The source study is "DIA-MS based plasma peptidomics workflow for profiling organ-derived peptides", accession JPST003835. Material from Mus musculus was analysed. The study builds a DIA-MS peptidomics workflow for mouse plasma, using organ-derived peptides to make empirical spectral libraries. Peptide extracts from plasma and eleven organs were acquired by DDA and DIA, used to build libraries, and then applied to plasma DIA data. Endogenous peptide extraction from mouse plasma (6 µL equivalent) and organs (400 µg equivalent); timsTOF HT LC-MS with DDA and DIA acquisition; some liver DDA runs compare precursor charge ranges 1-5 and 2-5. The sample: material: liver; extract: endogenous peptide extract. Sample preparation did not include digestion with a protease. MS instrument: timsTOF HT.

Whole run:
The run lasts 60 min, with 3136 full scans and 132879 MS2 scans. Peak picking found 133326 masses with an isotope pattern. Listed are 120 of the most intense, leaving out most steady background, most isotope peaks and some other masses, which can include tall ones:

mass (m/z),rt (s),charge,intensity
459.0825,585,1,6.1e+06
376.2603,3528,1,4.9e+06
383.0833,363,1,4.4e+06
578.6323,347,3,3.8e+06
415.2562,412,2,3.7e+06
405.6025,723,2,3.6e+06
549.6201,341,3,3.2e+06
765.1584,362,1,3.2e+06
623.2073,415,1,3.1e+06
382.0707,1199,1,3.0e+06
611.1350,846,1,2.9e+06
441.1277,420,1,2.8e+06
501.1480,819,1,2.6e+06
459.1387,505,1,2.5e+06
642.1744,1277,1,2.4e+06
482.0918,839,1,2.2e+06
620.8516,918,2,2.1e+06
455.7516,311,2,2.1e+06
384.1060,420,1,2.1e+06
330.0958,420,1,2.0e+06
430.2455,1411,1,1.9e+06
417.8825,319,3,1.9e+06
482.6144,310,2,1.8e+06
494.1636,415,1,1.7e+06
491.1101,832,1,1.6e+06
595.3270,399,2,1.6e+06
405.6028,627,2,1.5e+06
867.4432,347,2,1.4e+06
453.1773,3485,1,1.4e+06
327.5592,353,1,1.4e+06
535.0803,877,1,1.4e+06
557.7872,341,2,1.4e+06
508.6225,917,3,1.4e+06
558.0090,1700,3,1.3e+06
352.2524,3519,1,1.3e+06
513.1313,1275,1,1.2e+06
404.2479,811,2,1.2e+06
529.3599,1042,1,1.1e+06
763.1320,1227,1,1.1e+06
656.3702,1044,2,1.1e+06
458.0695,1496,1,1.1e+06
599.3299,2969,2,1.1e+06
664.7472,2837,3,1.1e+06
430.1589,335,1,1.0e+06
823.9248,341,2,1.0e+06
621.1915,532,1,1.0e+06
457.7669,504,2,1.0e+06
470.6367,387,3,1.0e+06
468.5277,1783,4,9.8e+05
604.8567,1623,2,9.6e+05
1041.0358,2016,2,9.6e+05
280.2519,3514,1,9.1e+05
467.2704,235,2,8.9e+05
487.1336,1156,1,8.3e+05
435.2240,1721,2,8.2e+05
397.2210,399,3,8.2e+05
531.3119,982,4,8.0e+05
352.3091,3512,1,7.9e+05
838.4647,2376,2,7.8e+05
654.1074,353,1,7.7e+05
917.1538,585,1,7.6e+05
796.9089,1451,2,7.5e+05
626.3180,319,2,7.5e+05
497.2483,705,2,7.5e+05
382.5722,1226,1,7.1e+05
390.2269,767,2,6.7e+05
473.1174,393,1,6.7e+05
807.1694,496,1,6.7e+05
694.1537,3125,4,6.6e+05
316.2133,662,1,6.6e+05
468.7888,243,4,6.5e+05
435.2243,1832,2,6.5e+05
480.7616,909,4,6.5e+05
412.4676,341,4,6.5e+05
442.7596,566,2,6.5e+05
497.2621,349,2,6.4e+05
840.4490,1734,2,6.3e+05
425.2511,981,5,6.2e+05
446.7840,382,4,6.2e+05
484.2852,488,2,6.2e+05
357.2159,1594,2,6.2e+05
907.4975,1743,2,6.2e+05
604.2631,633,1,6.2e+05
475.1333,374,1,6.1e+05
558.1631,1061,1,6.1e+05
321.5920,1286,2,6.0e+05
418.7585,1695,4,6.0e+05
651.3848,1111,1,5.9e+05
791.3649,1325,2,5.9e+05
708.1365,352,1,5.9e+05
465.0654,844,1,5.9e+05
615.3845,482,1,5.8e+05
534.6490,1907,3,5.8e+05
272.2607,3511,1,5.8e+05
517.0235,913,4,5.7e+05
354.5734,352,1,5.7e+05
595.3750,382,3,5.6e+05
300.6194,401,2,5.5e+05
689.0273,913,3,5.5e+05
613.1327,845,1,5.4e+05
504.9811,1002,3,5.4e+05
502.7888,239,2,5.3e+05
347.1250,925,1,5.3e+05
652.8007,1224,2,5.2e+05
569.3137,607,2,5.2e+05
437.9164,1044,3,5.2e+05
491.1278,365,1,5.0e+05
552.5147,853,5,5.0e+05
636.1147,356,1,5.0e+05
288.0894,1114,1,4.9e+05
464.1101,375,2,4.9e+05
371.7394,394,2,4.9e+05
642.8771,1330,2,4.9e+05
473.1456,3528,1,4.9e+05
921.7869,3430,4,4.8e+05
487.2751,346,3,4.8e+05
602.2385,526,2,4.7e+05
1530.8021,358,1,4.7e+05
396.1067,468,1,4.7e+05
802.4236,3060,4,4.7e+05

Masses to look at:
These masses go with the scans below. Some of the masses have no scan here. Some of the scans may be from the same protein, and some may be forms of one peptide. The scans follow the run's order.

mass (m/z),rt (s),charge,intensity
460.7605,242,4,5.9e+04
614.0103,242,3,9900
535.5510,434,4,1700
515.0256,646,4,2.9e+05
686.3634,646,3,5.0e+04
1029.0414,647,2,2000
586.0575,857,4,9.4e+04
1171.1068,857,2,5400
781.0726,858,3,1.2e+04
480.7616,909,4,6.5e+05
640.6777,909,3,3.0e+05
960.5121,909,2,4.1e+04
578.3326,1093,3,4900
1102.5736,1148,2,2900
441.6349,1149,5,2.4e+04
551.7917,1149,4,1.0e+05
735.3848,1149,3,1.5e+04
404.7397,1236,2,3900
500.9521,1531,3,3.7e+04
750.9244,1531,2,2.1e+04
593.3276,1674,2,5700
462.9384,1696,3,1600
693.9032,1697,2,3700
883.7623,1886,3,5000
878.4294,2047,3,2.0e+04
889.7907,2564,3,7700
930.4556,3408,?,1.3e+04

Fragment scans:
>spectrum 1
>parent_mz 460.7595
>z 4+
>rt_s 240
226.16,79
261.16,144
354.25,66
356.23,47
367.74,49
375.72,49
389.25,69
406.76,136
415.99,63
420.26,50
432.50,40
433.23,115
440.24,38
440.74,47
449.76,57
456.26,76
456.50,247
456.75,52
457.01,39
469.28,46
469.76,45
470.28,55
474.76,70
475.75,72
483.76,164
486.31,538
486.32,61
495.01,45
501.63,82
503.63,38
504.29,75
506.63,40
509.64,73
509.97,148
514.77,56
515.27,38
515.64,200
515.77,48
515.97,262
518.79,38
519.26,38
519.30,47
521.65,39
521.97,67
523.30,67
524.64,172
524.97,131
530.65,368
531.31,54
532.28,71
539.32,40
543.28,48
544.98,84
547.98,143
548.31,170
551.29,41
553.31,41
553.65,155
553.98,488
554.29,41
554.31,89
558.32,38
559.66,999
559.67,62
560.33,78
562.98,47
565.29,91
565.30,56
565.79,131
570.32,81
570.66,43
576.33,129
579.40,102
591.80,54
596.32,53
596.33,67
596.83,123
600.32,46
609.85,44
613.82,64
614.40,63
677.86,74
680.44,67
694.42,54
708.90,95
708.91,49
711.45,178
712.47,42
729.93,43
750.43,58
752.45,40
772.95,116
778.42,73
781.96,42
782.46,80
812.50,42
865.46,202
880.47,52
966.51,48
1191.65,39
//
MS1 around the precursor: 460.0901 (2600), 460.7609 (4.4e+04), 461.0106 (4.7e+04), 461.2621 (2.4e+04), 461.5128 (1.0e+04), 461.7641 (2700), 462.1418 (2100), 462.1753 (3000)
Match: YSSKRKYDTPKPKKN [98%]
Protein: Translocon-associated protein subunit beta (Ssr2, Q9CPW5)
What each peak is: y(2) (261.16) | int(KPK) (354.25) | y(6)²⁺ (356.23) | b(6)²⁺ (375.72) | y(3) (389.25) | y(7)²⁺ (406.76) | precursor-H2O⁴⁺ (456.26) | precursor-NH3⁴⁺ (456.50) | precursor-NH3⁴⁺+i (456.75) | y(4)-NH3 (469.28) | y(4) (486.31) | y(12)³⁺ (501.63) | y(13)³⁺ (530.65) | y(14)³⁺ (559.66) | b(9)²⁺ (565.29) | y(10)²⁺ (609.85) | b(10)²⁺ (613.82) | y(5) (614.40) | b(11)²⁺ (677.86) | y(6)-NH3 (694.42) | y(6) (711.45) | b(6) (750.43) | y(7) (812.50)

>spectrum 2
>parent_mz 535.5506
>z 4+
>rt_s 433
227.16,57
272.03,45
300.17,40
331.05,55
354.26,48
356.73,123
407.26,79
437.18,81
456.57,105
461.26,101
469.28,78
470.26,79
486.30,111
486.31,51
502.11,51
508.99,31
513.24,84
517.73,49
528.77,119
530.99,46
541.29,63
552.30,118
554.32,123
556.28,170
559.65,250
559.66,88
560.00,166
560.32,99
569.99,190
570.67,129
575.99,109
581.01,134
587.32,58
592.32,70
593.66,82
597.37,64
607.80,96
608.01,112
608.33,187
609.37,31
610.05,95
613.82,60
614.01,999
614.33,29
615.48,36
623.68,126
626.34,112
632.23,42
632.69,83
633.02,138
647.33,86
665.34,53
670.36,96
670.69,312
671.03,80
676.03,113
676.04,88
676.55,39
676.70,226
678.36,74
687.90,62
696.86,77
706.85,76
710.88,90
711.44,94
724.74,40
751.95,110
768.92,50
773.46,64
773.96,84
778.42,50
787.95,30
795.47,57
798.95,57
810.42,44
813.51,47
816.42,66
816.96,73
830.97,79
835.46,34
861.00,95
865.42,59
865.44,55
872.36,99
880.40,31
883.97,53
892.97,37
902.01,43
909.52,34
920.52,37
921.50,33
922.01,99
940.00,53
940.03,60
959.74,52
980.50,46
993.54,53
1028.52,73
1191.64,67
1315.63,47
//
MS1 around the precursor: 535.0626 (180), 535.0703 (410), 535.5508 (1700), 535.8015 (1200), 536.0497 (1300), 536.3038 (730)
Compared with scan 1, the neutral mass is about 299.16 Da heavier. Shared peaks include that scan's y(4), y(6) and y(14)³⁺.
Match: LWYSSKRKYDTPKPKKN [99%]
Protein: Translocon-associated protein subunit beta (Ssr2, Q9CPW5)
What each peak is: b(2) (300.17) | int(WYS) (437.18) | b(7)²⁺ (461.26) | y(4)-NH3 (469.28) | y(4) (486.31) | y(14)³⁺ (559.65) | y(5)-NH3 (597.37) | y(15)³⁺ (614.01) | y(16)³⁺ (676.04) | y(11)²⁺ (687.90) | y(6) (711.44) | y(12)²⁺ (751.95) | y(13)²⁺ (795.47) | y(8)-H2O (909.52) | y(15)²⁺ (920.52) | b(7) (921.50) | b(15)²⁺ (940.00)

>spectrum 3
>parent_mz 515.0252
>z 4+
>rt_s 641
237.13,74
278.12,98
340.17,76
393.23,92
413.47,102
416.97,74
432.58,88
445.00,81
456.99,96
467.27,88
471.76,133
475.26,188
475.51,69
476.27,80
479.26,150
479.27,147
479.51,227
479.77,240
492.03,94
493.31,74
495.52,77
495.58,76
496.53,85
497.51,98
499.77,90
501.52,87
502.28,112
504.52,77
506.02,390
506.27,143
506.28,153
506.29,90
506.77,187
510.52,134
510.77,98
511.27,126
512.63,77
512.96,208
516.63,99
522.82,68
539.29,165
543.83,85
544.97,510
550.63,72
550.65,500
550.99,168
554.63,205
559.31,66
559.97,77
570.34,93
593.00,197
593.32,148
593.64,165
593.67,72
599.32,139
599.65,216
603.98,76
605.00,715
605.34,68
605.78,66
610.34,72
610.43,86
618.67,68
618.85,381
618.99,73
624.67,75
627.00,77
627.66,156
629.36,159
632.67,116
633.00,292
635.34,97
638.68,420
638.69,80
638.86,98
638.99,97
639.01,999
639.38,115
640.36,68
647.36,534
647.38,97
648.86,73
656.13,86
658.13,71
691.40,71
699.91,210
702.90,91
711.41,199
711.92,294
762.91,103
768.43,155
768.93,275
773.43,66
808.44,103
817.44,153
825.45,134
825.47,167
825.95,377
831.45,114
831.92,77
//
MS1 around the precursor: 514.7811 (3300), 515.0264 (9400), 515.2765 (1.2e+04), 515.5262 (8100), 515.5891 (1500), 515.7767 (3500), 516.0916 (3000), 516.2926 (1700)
Match: [Acetyl]-TTYNNKGPKPERGRFLH [99%]
Protein: 4-hydroxyphenylpyruvate dioxygenase (Hpd, P49429)
What each peak is: y(6)²⁺ (393.23) | y(16)⁴⁺ (479.26) | y(16)⁴⁺+i (479.51) | y(8)²⁺ (506.27) | precursor-H2O⁴⁺ (510.52) | precursor-NH3⁴⁺ (510.77) | y(13)³⁺ (512.63) | y(14)³⁺ (550.63) | y(15)³⁺ (605.00) | y(10)-NH3²⁺ (610.34) | y(10)²⁺ (618.85) | y(5) (629.36) | y(16)³⁺ (638.68) | y(11)-NH3²⁺ (638.86) | y(11)²⁺ (647.36) | y(12)-NH3²⁺ (702.90) | y(12)²⁺ (711.41) | y(12)²⁺+i (711.92) | y(13)²⁺ (768.43) | y(13)²⁺+i (768.93) | y(14)²⁺ (825.45)

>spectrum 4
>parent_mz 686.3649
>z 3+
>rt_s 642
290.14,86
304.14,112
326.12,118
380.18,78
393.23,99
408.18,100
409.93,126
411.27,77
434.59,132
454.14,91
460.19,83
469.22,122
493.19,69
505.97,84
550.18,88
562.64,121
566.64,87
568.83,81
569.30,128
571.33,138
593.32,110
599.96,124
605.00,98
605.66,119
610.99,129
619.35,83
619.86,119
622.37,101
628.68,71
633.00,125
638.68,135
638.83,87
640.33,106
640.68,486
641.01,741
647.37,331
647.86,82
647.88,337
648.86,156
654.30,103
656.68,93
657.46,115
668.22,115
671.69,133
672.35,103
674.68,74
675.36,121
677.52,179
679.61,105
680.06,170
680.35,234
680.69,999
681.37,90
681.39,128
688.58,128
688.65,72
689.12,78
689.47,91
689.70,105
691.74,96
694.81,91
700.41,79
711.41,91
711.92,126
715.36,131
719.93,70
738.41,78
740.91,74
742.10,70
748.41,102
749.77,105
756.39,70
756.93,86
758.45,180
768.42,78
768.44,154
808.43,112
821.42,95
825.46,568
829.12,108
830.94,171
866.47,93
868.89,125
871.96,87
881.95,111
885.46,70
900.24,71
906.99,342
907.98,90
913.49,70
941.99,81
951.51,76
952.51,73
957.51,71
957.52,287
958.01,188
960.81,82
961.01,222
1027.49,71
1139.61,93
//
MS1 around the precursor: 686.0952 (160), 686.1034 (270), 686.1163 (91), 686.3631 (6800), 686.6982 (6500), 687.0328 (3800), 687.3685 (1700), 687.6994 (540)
The same neutral mass as scan 3, in a different charge state and at about the same time. Shared peaks include that scan's y(6)²⁺, y(11)²⁺, y(12)²⁺, y(13)²⁺, y(14)²⁺, y(15)³⁺ and y(16)³⁺.
Match: [Acetyl]-TTYNNKGPKPERGRFLH [99%]
Protein: 4-hydroxyphenylpyruvate dioxygenase (Hpd, P49429)
What each peak is: a(3) (380.18) | y(6)²⁺ (393.23) | b(3) (408.18) | int(KGPK) (411.27) | y(15)³⁺ (605.00) | y(16)³⁺ (638.68) | y(11)²⁺ (647.37) | y(11)²⁺+i (647.88) | precursor-H2O³⁺ (680.35) | precursor-NH3³⁺ (680.69) | y(12)²⁺ (711.41) | y(6)-NH3 (768.42) | y(13)²⁺ (768.44) | b(14)²⁺ (821.42) | y(14)²⁺ (825.46) | y(15)²⁺ (906.99) | b(16)²⁺ (951.51) | y(16)²⁺ (957.51)

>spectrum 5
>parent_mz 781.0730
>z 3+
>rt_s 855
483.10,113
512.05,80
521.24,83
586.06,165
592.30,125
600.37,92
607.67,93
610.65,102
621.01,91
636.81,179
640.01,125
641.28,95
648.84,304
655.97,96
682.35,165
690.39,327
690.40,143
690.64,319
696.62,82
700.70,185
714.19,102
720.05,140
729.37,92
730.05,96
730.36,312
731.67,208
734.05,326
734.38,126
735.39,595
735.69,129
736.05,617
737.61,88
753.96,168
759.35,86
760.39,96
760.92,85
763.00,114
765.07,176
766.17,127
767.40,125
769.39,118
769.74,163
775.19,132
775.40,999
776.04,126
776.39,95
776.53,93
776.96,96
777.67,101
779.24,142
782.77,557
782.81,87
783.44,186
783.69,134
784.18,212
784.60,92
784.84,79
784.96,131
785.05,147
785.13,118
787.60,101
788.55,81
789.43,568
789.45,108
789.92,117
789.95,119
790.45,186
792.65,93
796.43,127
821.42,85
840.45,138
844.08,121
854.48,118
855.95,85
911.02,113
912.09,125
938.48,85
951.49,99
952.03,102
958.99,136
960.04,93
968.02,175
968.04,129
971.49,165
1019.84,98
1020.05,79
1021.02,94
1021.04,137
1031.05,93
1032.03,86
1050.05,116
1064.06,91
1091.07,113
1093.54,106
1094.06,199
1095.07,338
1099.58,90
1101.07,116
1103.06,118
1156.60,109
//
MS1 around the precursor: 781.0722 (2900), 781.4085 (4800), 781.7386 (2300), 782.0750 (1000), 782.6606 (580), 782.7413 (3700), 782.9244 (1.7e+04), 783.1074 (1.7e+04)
Relative to scan 4, this peptide measures about 284.12 Da heavier. Recurring here: scan 4's b(14)²⁺. Moved by the same mass, divided by the ion's charge: that scan's y(11)²⁺ to 789.43 (y(13)²⁺ here), y(16)²⁺ to 1099.58 (y(18)²⁺ here).
Match: [Acetyl]-TTYNNKGPKPERGRFLHFH [90%]
Protein: 4-hydroxyphenylpyruvate dioxygenase (Hpd, P49429)
What each peak is: b(11)²⁺ (636.81) | b(13)-H2O²⁺ (734.38) | y(12)²⁺ (760.92) | precursor-NH3³⁺ (775.40) | y(13)²⁺ (789.43) | b(14)²⁺ (821.42) | b(16)²⁺ (951.49) | y(16)-NH3²⁺ (958.99) | b(17)²⁺ (1020.05) | y(18)-NH3²⁺ (1091.07) | y(18)²⁺ (1099.58)

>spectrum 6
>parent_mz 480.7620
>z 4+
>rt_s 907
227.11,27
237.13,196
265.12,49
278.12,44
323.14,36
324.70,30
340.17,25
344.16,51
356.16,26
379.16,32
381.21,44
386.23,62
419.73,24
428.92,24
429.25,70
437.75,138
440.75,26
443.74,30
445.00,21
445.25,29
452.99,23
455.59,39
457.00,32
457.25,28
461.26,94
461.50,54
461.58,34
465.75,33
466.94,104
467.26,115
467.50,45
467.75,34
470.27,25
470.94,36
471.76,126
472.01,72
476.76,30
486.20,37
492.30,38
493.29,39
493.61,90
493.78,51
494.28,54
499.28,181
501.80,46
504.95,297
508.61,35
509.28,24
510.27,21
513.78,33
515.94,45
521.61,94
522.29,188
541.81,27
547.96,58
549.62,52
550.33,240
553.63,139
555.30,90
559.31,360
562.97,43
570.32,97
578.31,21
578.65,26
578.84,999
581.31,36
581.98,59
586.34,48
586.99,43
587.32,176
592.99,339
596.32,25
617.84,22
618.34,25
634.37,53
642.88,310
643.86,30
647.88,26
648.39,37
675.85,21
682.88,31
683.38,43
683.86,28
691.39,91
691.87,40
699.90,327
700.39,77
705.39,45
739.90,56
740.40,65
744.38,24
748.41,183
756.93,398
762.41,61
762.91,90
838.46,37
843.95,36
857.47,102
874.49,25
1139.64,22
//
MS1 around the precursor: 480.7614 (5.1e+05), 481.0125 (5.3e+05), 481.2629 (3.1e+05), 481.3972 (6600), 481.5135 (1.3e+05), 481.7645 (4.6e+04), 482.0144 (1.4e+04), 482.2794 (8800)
Relative to scan 3, this peptide measures about 137.05 Da lighter. Shifted by that mass, divided by the ion's charge: that scan's y(5) to 492.30 (y(4) here), y(6)²⁺ to 324.70 (y(5)²⁺ here), y(8)²⁺ to 437.75 (y(7)²⁺ here), y(10)²⁺ to 550.33 (y(9)²⁺ here), y(11)²⁺ to 578.84 (y(10)²⁺ here).
Match: [Acetyl]-TTYNNKGPKPERGRFL [99%]
Protein: 4-hydroxyphenylpyruvate dioxygenase (Hpd, P49429)
What each peak is: b(2)-H2O (227.11) | int(TY-CO) (237.13) | int(TY) (265.12) | int(YN) (278.12) | y(5)²⁺ (324.70) | int(TYN) (379.16) | y(10)³⁺ (386.23) | y(14)⁴⁺ (419.73) | y(11)³⁺ (428.92) | y(7)²⁺ (437.75) | y(15)⁴⁺ (445.00) | y(15)⁴⁺+i (445.25) | y(12)³⁺ (466.94) | y(4) (492.30) | y(8)-NH3²⁺ (493.29) | int(ERGR) (499.28) | y(8)²⁺ (501.80) | y(13)³⁺ (504.95) | y(9)-NH3²⁺ (541.81) | b(14)³⁺ (547.96) | y(9)²⁺ (550.33) | y(14)³⁺ (559.31) | y(10)-NH3²⁺ (570.32) | y(10)²⁺ (578.84) | y(15)³⁺ (592.99) | y(11)-NH3²⁺ (634.37) | y(11)²⁺ (642.88) | y(12)-NH3²⁺ (691.39) | y(12)²⁺ (699.90) | y(13)-NH3²⁺ (748.41) | y(13)²⁺ (756.93) | y(14)²⁺ (838.46) | y(7)-NH3 (857.47) | y(7) (874.49) | y(10)-NH3 (1139.64)

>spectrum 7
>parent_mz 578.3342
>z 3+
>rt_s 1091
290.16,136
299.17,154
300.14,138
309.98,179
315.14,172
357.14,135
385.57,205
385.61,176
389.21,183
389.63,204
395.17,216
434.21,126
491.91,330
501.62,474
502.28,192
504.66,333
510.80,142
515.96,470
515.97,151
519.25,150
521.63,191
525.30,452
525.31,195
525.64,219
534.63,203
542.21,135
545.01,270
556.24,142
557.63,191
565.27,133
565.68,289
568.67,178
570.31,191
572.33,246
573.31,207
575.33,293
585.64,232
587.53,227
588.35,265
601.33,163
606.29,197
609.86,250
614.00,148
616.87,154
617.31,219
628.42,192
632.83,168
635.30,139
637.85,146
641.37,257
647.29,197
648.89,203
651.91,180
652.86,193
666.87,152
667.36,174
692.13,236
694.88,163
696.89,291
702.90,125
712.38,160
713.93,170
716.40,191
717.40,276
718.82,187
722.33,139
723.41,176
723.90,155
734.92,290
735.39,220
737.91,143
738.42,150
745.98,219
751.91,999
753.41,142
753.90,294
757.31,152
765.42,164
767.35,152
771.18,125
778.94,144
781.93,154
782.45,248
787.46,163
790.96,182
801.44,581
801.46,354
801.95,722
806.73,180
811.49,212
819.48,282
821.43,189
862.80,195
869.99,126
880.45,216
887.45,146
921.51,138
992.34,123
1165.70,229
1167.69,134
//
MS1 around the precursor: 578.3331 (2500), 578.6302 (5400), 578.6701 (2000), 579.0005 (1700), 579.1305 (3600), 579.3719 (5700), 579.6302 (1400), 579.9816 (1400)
Match: GIHEQVQKARLQGGVL [90%]
Protein: Lysosomal acid phosphatase (Acp2, P24638)
What each peak is: b(3)-H2O (290.16) | y(14)³⁺ (521.63) | b(5) (565.27) | precursor-H2O³⁺ (572.33) | y(12)²⁺ (648.89) | b(12)²⁺ (694.88) | b(13)²⁺ (723.41) | b(14)²⁺ (751.91) | y(14)²⁺ (781.93) | b(15)²⁺ (801.44) | b(15)²⁺+i (801.95)

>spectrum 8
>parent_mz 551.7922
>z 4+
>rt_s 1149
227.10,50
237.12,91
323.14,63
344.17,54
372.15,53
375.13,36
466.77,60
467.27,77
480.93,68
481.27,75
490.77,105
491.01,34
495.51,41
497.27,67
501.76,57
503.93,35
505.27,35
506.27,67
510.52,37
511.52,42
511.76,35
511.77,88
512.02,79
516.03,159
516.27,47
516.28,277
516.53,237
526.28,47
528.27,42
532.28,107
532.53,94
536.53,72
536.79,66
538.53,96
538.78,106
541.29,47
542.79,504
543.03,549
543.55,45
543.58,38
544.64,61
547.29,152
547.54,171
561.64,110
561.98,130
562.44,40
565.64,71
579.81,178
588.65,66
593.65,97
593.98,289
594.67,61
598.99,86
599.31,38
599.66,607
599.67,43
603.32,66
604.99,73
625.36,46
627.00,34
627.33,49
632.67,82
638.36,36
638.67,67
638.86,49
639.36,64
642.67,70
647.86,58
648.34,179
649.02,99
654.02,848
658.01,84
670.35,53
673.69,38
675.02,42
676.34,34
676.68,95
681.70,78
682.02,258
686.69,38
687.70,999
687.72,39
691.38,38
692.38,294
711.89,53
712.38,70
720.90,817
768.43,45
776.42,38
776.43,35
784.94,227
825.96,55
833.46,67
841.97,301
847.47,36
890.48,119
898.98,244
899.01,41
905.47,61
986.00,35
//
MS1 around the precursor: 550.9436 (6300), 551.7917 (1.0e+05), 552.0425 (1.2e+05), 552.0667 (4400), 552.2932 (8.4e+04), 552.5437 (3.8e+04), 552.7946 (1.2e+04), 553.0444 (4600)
Relative to scan 4, the neutral mass is about 147.07 Da heavier. Shifted by that mass, divided by the ion's charge: that scan's y(6)²⁺ to 466.77 (y(7)²⁺ here), y(11)²⁺ to 720.90 (y(12)²⁺ here), y(12)²⁺ to 784.94 (y(13)²⁺ here), y(13)²⁺ to 841.97 (y(14)²⁺ here), y(14)²⁺ to 898.98 (y(15)²⁺ here).
Match: [Acetyl]-TTYNNKGPKPERGRFLHF [99%]
Protein: 4-hydroxyphenylpyruvate dioxygenase (Hpd, P49429)
What each peak is: b(2)-H2O (227.10) | y(7)²⁺ (466.77) | y(12)³⁺ (480.93) | y(12)³⁺+i (481.27) | y(16)⁴⁺ (490.77) | y(16)⁴⁺+i (491.01) | y(17)⁴⁺ (516.03) | y(17)⁴⁺+i (516.28) | y(17)⁴⁺+2i (516.53) | precursor-H2O⁴⁺ (547.29) | precursor-NH3⁴⁺ (547.54) | y(14)³⁺ (561.64) | y(14)³⁺+i (561.98) | y(9)²⁺ (579.81) | y(15)³⁺ (599.66) | y(16)³⁺ (654.02) | y(17)³⁺ (687.70) | y(11)²⁺ (692.38) | y(12)-H2O²⁺ (711.89) | y(12)-NH3²⁺ (712.38) | y(12)²⁺ (720.90) | y(6) (776.42) | y(13)-NH3²⁺ (776.43) | y(13)²⁺ (784.94) | y(14)-NH3²⁺ (833.46) | y(14)²⁺ (841.97) | y(15)-NH3²⁺ (890.48) | y(15)²⁺ (898.98)

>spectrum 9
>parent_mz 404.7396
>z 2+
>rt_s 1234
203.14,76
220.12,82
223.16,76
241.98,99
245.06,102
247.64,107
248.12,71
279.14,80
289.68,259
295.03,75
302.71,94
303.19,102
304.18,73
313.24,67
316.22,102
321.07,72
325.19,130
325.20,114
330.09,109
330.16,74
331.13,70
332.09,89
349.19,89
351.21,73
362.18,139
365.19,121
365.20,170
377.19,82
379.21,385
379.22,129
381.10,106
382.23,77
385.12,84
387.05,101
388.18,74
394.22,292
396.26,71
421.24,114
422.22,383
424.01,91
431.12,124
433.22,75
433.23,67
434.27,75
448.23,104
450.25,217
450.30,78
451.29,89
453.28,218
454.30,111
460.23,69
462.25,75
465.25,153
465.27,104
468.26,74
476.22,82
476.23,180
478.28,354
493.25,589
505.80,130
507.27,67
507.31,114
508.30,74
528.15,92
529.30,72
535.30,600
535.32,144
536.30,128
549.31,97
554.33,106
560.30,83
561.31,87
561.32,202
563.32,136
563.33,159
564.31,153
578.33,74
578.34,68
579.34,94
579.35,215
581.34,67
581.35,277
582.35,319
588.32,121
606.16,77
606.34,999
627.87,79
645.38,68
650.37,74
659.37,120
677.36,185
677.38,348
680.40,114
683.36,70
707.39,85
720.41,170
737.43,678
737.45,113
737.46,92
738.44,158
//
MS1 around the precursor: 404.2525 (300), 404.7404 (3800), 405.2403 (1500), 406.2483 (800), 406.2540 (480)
Match: AGVQHIAL [99%]
Protein: 4-hydroxyphenylpyruvate dioxygenase (Hpd, P49429)
What each peak is: y(2) (203.14) | y(3) (316.22) | int(VQH) (365.20) | int(QHI) (379.21) | int(GVQH) (422.22) | int(QHIA) (450.25) | y(4) (453.28) | a(5) (465.25) | b(5)-NH3 (476.23) | int(VQHI) (478.28) | b(5) (493.25) | y(5)-NH3 (564.31) | a(6) (578.34) | y(5) (581.34) | b(6)-H2O (588.32) | b(6) (606.34) | b(7)-H2O (659.37) | b(7) (677.38) | y(6) (680.40) | y(7)-NH3 (720.41) | y(7) (737.43)

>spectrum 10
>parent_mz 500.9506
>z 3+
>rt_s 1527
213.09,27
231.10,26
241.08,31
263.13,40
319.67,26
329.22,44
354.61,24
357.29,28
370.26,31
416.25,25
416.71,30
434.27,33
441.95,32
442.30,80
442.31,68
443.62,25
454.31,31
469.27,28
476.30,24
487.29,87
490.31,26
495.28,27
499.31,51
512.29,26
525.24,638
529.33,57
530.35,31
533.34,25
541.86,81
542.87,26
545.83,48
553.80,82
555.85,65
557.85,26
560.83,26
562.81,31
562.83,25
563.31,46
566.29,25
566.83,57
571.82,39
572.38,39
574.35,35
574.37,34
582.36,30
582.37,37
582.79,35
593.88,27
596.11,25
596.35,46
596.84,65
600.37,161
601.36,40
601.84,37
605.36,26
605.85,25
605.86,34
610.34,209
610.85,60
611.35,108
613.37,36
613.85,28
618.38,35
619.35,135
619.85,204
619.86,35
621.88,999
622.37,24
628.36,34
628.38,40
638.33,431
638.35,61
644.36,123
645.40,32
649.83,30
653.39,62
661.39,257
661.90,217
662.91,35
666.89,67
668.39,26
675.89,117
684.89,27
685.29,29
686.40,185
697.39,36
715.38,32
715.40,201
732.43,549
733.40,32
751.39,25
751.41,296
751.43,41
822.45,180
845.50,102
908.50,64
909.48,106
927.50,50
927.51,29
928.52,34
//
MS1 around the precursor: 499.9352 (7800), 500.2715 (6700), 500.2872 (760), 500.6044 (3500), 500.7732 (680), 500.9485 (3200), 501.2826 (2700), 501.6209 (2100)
Match: EEGARLLASKSLLN [99%]
Protein: Translocon-associated protein subunit beta (Ssr2, Q9CPW5)
What each peak is: a(2) (231.10) | b(2)-H2O (241.08) | b(5)-H2O²⁺ (263.13) | b(6)-H2O²⁺ (319.67) | int(SKSL) (416.25) | int(KSLL) (442.30) | int(ARLL) (454.31) | precursor-NH3³⁺ (495.28) | b(5)-H2O (525.24) | y(10)²⁺ (557.85) | b(11)-H2O²⁺ (562.81) | b(11)²⁺ (571.82) | y(5) (574.35) | y(12)-NH3²⁺ (613.37) | b(12)-H2O²⁺ (619.35) | b(12)-NH3²⁺ (619.85) | y(12)²⁺ (621.88) | b(12)²⁺ (628.36) | b(6)-H2O (638.33) | y(6)-NH3 (644.36) | y(6) (661.39) | b(13)-H2O²⁺ (675.89) | b(13)²⁺ (684.89) | y(13)²⁺ (686.40) | y(7)-NH3 (715.40) | y(7) (732.43) | b(7)-H2O (751.41) | b(8)-H2O (822.45) | y(8) (845.50) | b(9)-H2O (909.48) | b(9) (927.50)

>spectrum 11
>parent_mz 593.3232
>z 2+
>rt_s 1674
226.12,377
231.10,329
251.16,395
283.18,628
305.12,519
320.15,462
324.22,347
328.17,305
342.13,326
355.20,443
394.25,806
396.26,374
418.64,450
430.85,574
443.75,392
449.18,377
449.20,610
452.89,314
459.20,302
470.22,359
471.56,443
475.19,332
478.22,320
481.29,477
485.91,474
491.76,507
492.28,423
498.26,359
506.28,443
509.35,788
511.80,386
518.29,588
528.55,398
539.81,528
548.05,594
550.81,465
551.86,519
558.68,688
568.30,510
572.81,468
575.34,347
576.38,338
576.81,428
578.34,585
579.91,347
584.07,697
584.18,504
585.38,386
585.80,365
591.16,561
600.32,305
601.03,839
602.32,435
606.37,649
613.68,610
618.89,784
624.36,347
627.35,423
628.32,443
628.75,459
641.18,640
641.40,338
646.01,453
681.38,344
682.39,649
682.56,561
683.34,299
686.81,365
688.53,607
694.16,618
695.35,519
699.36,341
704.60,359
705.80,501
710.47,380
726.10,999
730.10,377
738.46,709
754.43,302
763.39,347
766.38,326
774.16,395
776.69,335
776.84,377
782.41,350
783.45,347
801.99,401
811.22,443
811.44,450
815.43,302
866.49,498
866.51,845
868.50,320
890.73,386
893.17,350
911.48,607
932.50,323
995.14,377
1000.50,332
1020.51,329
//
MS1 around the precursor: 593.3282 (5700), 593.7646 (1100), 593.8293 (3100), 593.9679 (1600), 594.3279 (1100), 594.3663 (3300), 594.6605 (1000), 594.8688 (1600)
Match: GKPLIDIETEA [90%]
Protein: Lipoamide acyltransferase component of branched-chain alpha-keto acid dehydrogenase complex, mitochondrial (Dbt, P53395)
What each peak is: b(3) (283.18) | y(3) (320.15) | b(4) (396.26) | y(4) (449.18) | b(5) (509.35) | b(6)-H2O (606.37) | b(6) (624.36) | b(8) (866.49) | y(9) (1000.50)

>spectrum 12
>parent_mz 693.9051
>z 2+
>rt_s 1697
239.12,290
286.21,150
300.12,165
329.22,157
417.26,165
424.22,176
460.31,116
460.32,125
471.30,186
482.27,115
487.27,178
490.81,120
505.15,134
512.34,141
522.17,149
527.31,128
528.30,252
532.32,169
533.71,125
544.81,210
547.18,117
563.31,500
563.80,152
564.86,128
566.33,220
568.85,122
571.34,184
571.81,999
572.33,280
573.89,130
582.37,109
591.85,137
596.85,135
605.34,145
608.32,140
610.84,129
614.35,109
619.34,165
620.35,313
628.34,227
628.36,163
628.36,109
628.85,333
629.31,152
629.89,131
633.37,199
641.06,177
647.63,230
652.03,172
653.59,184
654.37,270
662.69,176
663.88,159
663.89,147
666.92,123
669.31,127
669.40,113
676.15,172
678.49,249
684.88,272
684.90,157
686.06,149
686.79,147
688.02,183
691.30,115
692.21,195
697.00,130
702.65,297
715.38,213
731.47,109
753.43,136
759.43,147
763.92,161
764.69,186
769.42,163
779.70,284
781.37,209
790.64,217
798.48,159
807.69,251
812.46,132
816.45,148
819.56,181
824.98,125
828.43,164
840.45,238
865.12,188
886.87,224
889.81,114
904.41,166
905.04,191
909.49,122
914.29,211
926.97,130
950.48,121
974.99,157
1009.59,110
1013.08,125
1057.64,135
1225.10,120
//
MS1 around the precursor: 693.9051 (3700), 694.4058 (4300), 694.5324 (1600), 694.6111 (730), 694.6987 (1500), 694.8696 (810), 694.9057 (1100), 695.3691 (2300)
Compared with scan 10, the neutral mass is about 114.03 Da lighter. The peaks in common include scan 10's b(11)²⁺ and b(12)²⁺. Moved by the same mass, divided by the ion's charge: scan 10's y(5) to 460.31 (y(4) here), y(8) to 731.47 (y(7) here), y(12)²⁺ to 564.86 (y(11)²⁺ here).
Match: EEGARLLASKSLL [99%]
Protein: Translocon-associated protein subunit beta (Ssr2, Q9CPW5)
What each peak is: y(4) (460.31) | b(10)²⁺ (528.30) | b(11)-NH3²⁺ (563.31) | y(11)²⁺ (564.86) | b(11)²⁺ (571.81) | b(12)²⁺ (628.36) | precursor-H2O²⁺ (684.90) | y(7) (731.47) | b(7) (769.42) | b(9)-H2O (909.49)

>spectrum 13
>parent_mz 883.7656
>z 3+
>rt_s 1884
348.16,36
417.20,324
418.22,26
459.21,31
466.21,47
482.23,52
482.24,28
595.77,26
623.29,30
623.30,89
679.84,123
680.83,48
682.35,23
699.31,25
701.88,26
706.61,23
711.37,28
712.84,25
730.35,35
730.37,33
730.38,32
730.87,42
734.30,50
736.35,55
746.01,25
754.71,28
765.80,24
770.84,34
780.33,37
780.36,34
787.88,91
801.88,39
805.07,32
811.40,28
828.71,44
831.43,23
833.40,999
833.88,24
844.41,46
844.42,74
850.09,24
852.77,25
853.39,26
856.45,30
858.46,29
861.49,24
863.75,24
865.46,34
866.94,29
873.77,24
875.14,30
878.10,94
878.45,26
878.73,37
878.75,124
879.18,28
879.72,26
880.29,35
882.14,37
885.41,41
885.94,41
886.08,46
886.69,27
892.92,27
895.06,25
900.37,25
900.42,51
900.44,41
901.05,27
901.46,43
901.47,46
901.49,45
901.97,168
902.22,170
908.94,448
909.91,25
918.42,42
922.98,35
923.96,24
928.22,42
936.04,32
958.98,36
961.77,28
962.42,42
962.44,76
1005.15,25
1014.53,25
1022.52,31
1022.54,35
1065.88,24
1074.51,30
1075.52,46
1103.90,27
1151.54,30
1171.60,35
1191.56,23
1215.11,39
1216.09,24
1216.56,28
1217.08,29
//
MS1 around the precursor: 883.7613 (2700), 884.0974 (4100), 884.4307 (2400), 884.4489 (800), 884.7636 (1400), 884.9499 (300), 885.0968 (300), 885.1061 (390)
Match: AFEEEQALRGNLTDLEPNGVRSGM[Oxidation] [99%]
Protein: 4-hydroxyphenylpyruvate dioxygenase (Hpd, P49429)
What each peak is: b(3) (348.16) | y(8)²⁺ (417.20) | int(TDLE) (459.21) | y(4) (466.21) | y(11)²⁺ (595.77) | b(11)²⁺ (623.29) | b(12)²⁺ (679.84) | b(13)²⁺ (730.37) | b(13)²⁺+i (730.87) | b(6) (734.30) | y(7) (736.35) | b(14)²⁺ (787.88) | y(8) (833.40) | b(15)²⁺ (844.41) | b(8)-H2O (900.42) | b(16)²⁺ (908.94) | b(8) (918.42) | y(17)²⁺ (922.98) | y(9) (962.44) | y(19)²⁺ (1022.52) | b(9) (1074.51) | y(10) (1075.52) | y(21)²⁺ (1151.54) | y(22)²⁺ (1216.09)

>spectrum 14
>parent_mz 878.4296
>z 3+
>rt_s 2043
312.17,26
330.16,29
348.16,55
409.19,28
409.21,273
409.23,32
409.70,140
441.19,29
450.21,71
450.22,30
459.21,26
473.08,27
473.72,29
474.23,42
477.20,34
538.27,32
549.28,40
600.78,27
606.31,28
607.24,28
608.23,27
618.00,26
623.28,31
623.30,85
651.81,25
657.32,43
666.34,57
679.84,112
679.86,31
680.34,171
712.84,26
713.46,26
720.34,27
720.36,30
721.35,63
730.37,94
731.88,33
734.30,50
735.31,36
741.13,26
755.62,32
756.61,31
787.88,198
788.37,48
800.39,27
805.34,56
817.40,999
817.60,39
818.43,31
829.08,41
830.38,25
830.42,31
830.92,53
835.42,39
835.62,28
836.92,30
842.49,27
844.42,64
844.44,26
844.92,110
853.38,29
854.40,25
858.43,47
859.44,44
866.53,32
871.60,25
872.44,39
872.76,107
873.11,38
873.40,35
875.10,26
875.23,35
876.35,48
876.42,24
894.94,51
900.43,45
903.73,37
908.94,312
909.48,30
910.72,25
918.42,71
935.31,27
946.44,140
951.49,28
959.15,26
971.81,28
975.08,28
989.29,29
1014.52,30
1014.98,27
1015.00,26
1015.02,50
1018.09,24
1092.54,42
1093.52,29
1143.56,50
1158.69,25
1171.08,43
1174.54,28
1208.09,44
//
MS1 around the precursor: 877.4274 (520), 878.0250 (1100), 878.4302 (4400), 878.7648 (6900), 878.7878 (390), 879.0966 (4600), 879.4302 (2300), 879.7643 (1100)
Compared with scan 13, this peptide measures about 16.01 Da lighter. Recurring here: scan 13's b(6), b(8), b(11)²⁺, b(12)²⁺, b(13)²⁺, b(14)²⁺, b(15)²⁺ and b(16)²⁺. Shifted by that mass, divided by the ion's charge: that scan's y(7) to 720.34, y(8) to 817.40, y(8)²⁺ to 409.21, y(9) to 946.44, y(19)²⁺ to 1014.52.
Match: AFEEEQALRGNLTDLEPNGVRSGM [99%]
Protein: 4-hydroxyphenylpyruvate dioxygenase (Hpd, P49429)
What each peak is: b(3) (348.16) | y(8)²⁺ (409.21) | y(4) (450.21) | int(TDLE) (459.21) | y(9)²⁺ (473.72) | b(4) (477.20) | y(5) (549.28) | y(6) (606.31) | b(11)²⁺ (623.30) | b(12)²⁺ (679.84) | b(12)²⁺+i (680.34) | y(7) (720.34) | b(13)-H2O²⁺ (721.35) | b(13)²⁺ (730.37) | b(6) (734.30) | b(14)²⁺ (787.88) | b(7) (805.34) | y(8) (817.40) | b(15)-H2O²⁺ (835.42) | b(15)²⁺ (844.42) | b(15)²⁺+i (844.92) | y(16)²⁺ (858.43) | precursor-NH3³⁺ (872.76) | b(16)-NH3²⁺ (900.43) | b(16)²⁺ (908.94) | b(8) (918.42) | y(9) (946.44) | y(19)²⁺ (1014.52) | y(19)²⁺+i (1015.02) | b(20)²⁺ (1092.54) | y(21)²⁺ (1143.56) | y(11) (1174.54) | y(22)²⁺ (1208.09)

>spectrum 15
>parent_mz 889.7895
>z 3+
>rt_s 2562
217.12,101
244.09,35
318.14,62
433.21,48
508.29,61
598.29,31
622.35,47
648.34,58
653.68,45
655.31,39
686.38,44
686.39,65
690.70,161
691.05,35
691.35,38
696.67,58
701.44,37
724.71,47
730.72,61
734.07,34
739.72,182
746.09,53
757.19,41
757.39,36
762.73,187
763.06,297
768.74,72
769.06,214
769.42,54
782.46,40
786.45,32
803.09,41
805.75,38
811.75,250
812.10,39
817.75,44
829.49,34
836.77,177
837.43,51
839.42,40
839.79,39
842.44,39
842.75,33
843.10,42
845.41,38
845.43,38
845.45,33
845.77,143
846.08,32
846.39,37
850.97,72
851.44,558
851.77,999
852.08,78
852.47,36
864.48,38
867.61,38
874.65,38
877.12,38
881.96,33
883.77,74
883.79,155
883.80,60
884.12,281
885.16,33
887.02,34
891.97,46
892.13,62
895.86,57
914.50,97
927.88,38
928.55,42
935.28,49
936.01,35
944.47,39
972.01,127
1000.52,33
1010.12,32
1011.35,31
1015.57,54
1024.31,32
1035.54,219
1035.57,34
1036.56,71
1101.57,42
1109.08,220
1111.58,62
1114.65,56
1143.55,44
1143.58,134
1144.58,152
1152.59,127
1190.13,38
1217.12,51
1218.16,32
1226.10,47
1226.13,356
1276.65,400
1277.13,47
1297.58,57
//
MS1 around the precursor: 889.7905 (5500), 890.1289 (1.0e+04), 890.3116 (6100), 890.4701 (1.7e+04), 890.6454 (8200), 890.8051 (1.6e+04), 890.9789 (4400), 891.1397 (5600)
Match: AFIKAGLGAWVEKPTEQDQFSFTP [90%]
Protein: Double-stranded RNA-specific editase 1 (Adarb1, Q91ZS8)
What each peak is: y(2) (217.12) | y(4)-H2O (433.21) | b(10)²⁺ (508.29) | y(5) (598.29) | b(12)²⁺ (622.35) | b(13)²⁺ (686.39) | b(7) (701.44) | b(9) (829.49) | precursor-H2O³⁺ (883.79) | precursor-NH3³⁺ (884.12) | b(10) (1015.57) | b(19)²⁺ (1035.54) | b(20)²⁺ (1109.08) | b(11) (1114.65) | b(21)-H2O²⁺ (1143.58) | b(21)²⁺ (1152.59) | b(22)-H2O²⁺ (1217.12) | b(22)²⁺ (1226.13) | b(23)²⁺ (1276.65)

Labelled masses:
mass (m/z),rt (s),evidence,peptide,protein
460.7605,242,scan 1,YSSKRKYDTPKPKKN,Ssr2
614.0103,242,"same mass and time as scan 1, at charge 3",YSSKRKYDTPKPKKN,Ssr2
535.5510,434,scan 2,LWYSSKRKYDTPKPKKN,Ssr2
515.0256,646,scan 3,[Acetyl]-TTYNNKGPKPERGRFLH,Hpd
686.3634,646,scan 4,[Acetyl]-TTYNNKGPKPERGRFLH,Hpd
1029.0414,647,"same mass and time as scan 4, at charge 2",[Acetyl]-TTYNNKGPKPERGRFLH,Hpd
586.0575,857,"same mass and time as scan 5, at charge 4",[Acetyl]-TTYNNKGPKPERGRFLHFH,Hpd
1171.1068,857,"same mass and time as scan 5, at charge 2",[Acetyl]-TTYNNKGPKPERGRFLHFH,Hpd
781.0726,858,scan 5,[Acetyl]-TTYNNKGPKPERGRFLHFH,Hpd
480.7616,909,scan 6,[Acetyl]-TTYNNKGPKPERGRFL,Hpd
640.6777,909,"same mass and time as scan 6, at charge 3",[Acetyl]-TTYNNKGPKPERGRFL,Hpd
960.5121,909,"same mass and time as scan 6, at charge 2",[Acetyl]-TTYNNKGPKPERGRFL,Hpd
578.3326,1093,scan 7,GIHEQVQKARLQGGVL,Acp2
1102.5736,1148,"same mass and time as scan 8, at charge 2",[Acetyl]-TTYNNKGPKPERGRFLHF,Hpd
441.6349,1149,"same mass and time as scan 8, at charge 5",[Acetyl]-TTYNNKGPKPERGRFLHF,Hpd
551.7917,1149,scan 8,[Acetyl]-TTYNNKGPKPERGRFLHF,Hpd
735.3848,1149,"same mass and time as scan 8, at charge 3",[Acetyl]-TTYNNKGPKPERGRFLHF,Hpd
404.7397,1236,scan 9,AGVQHIAL,Hpd
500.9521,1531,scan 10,EEGARLLASKSLLN,Ssr2
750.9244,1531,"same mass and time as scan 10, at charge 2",EEGARLLASKSLLN,Ssr2
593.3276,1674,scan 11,GKPLIDIETEA,Dbt
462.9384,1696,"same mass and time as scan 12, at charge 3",EEGARLLASKSLL,Ssr2
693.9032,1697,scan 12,EEGARLLASKSLL,Ssr2
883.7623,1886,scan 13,AFEEEQALRGNLTDLEPNGVRSGM[Oxidation],Hpd
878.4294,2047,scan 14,AFEEEQALRGNLTDLEPNGVRSGM,Hpd
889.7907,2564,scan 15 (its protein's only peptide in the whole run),AFIKAGLGAWVEKPTEQDQFSFTP,Adarb1 (rests on one peptide)
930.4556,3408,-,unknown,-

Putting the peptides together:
- Scans 1, 2, 10 and 12: 4 peptides of Translocon-associated protein subunit beta (Ssr2, Q9CPW5). These scans cover residues 18-31 and 167-183 of its 183 residues.
- Scans 3, 4, 5, 6, 8, 9, 13 and 14: 6 peptides of 4-hydroxyphenylpyruvate dioxygenase (Hpd, P49429). These scans cover residues 2-20, 262-269 and 370-393 of its 393 residues.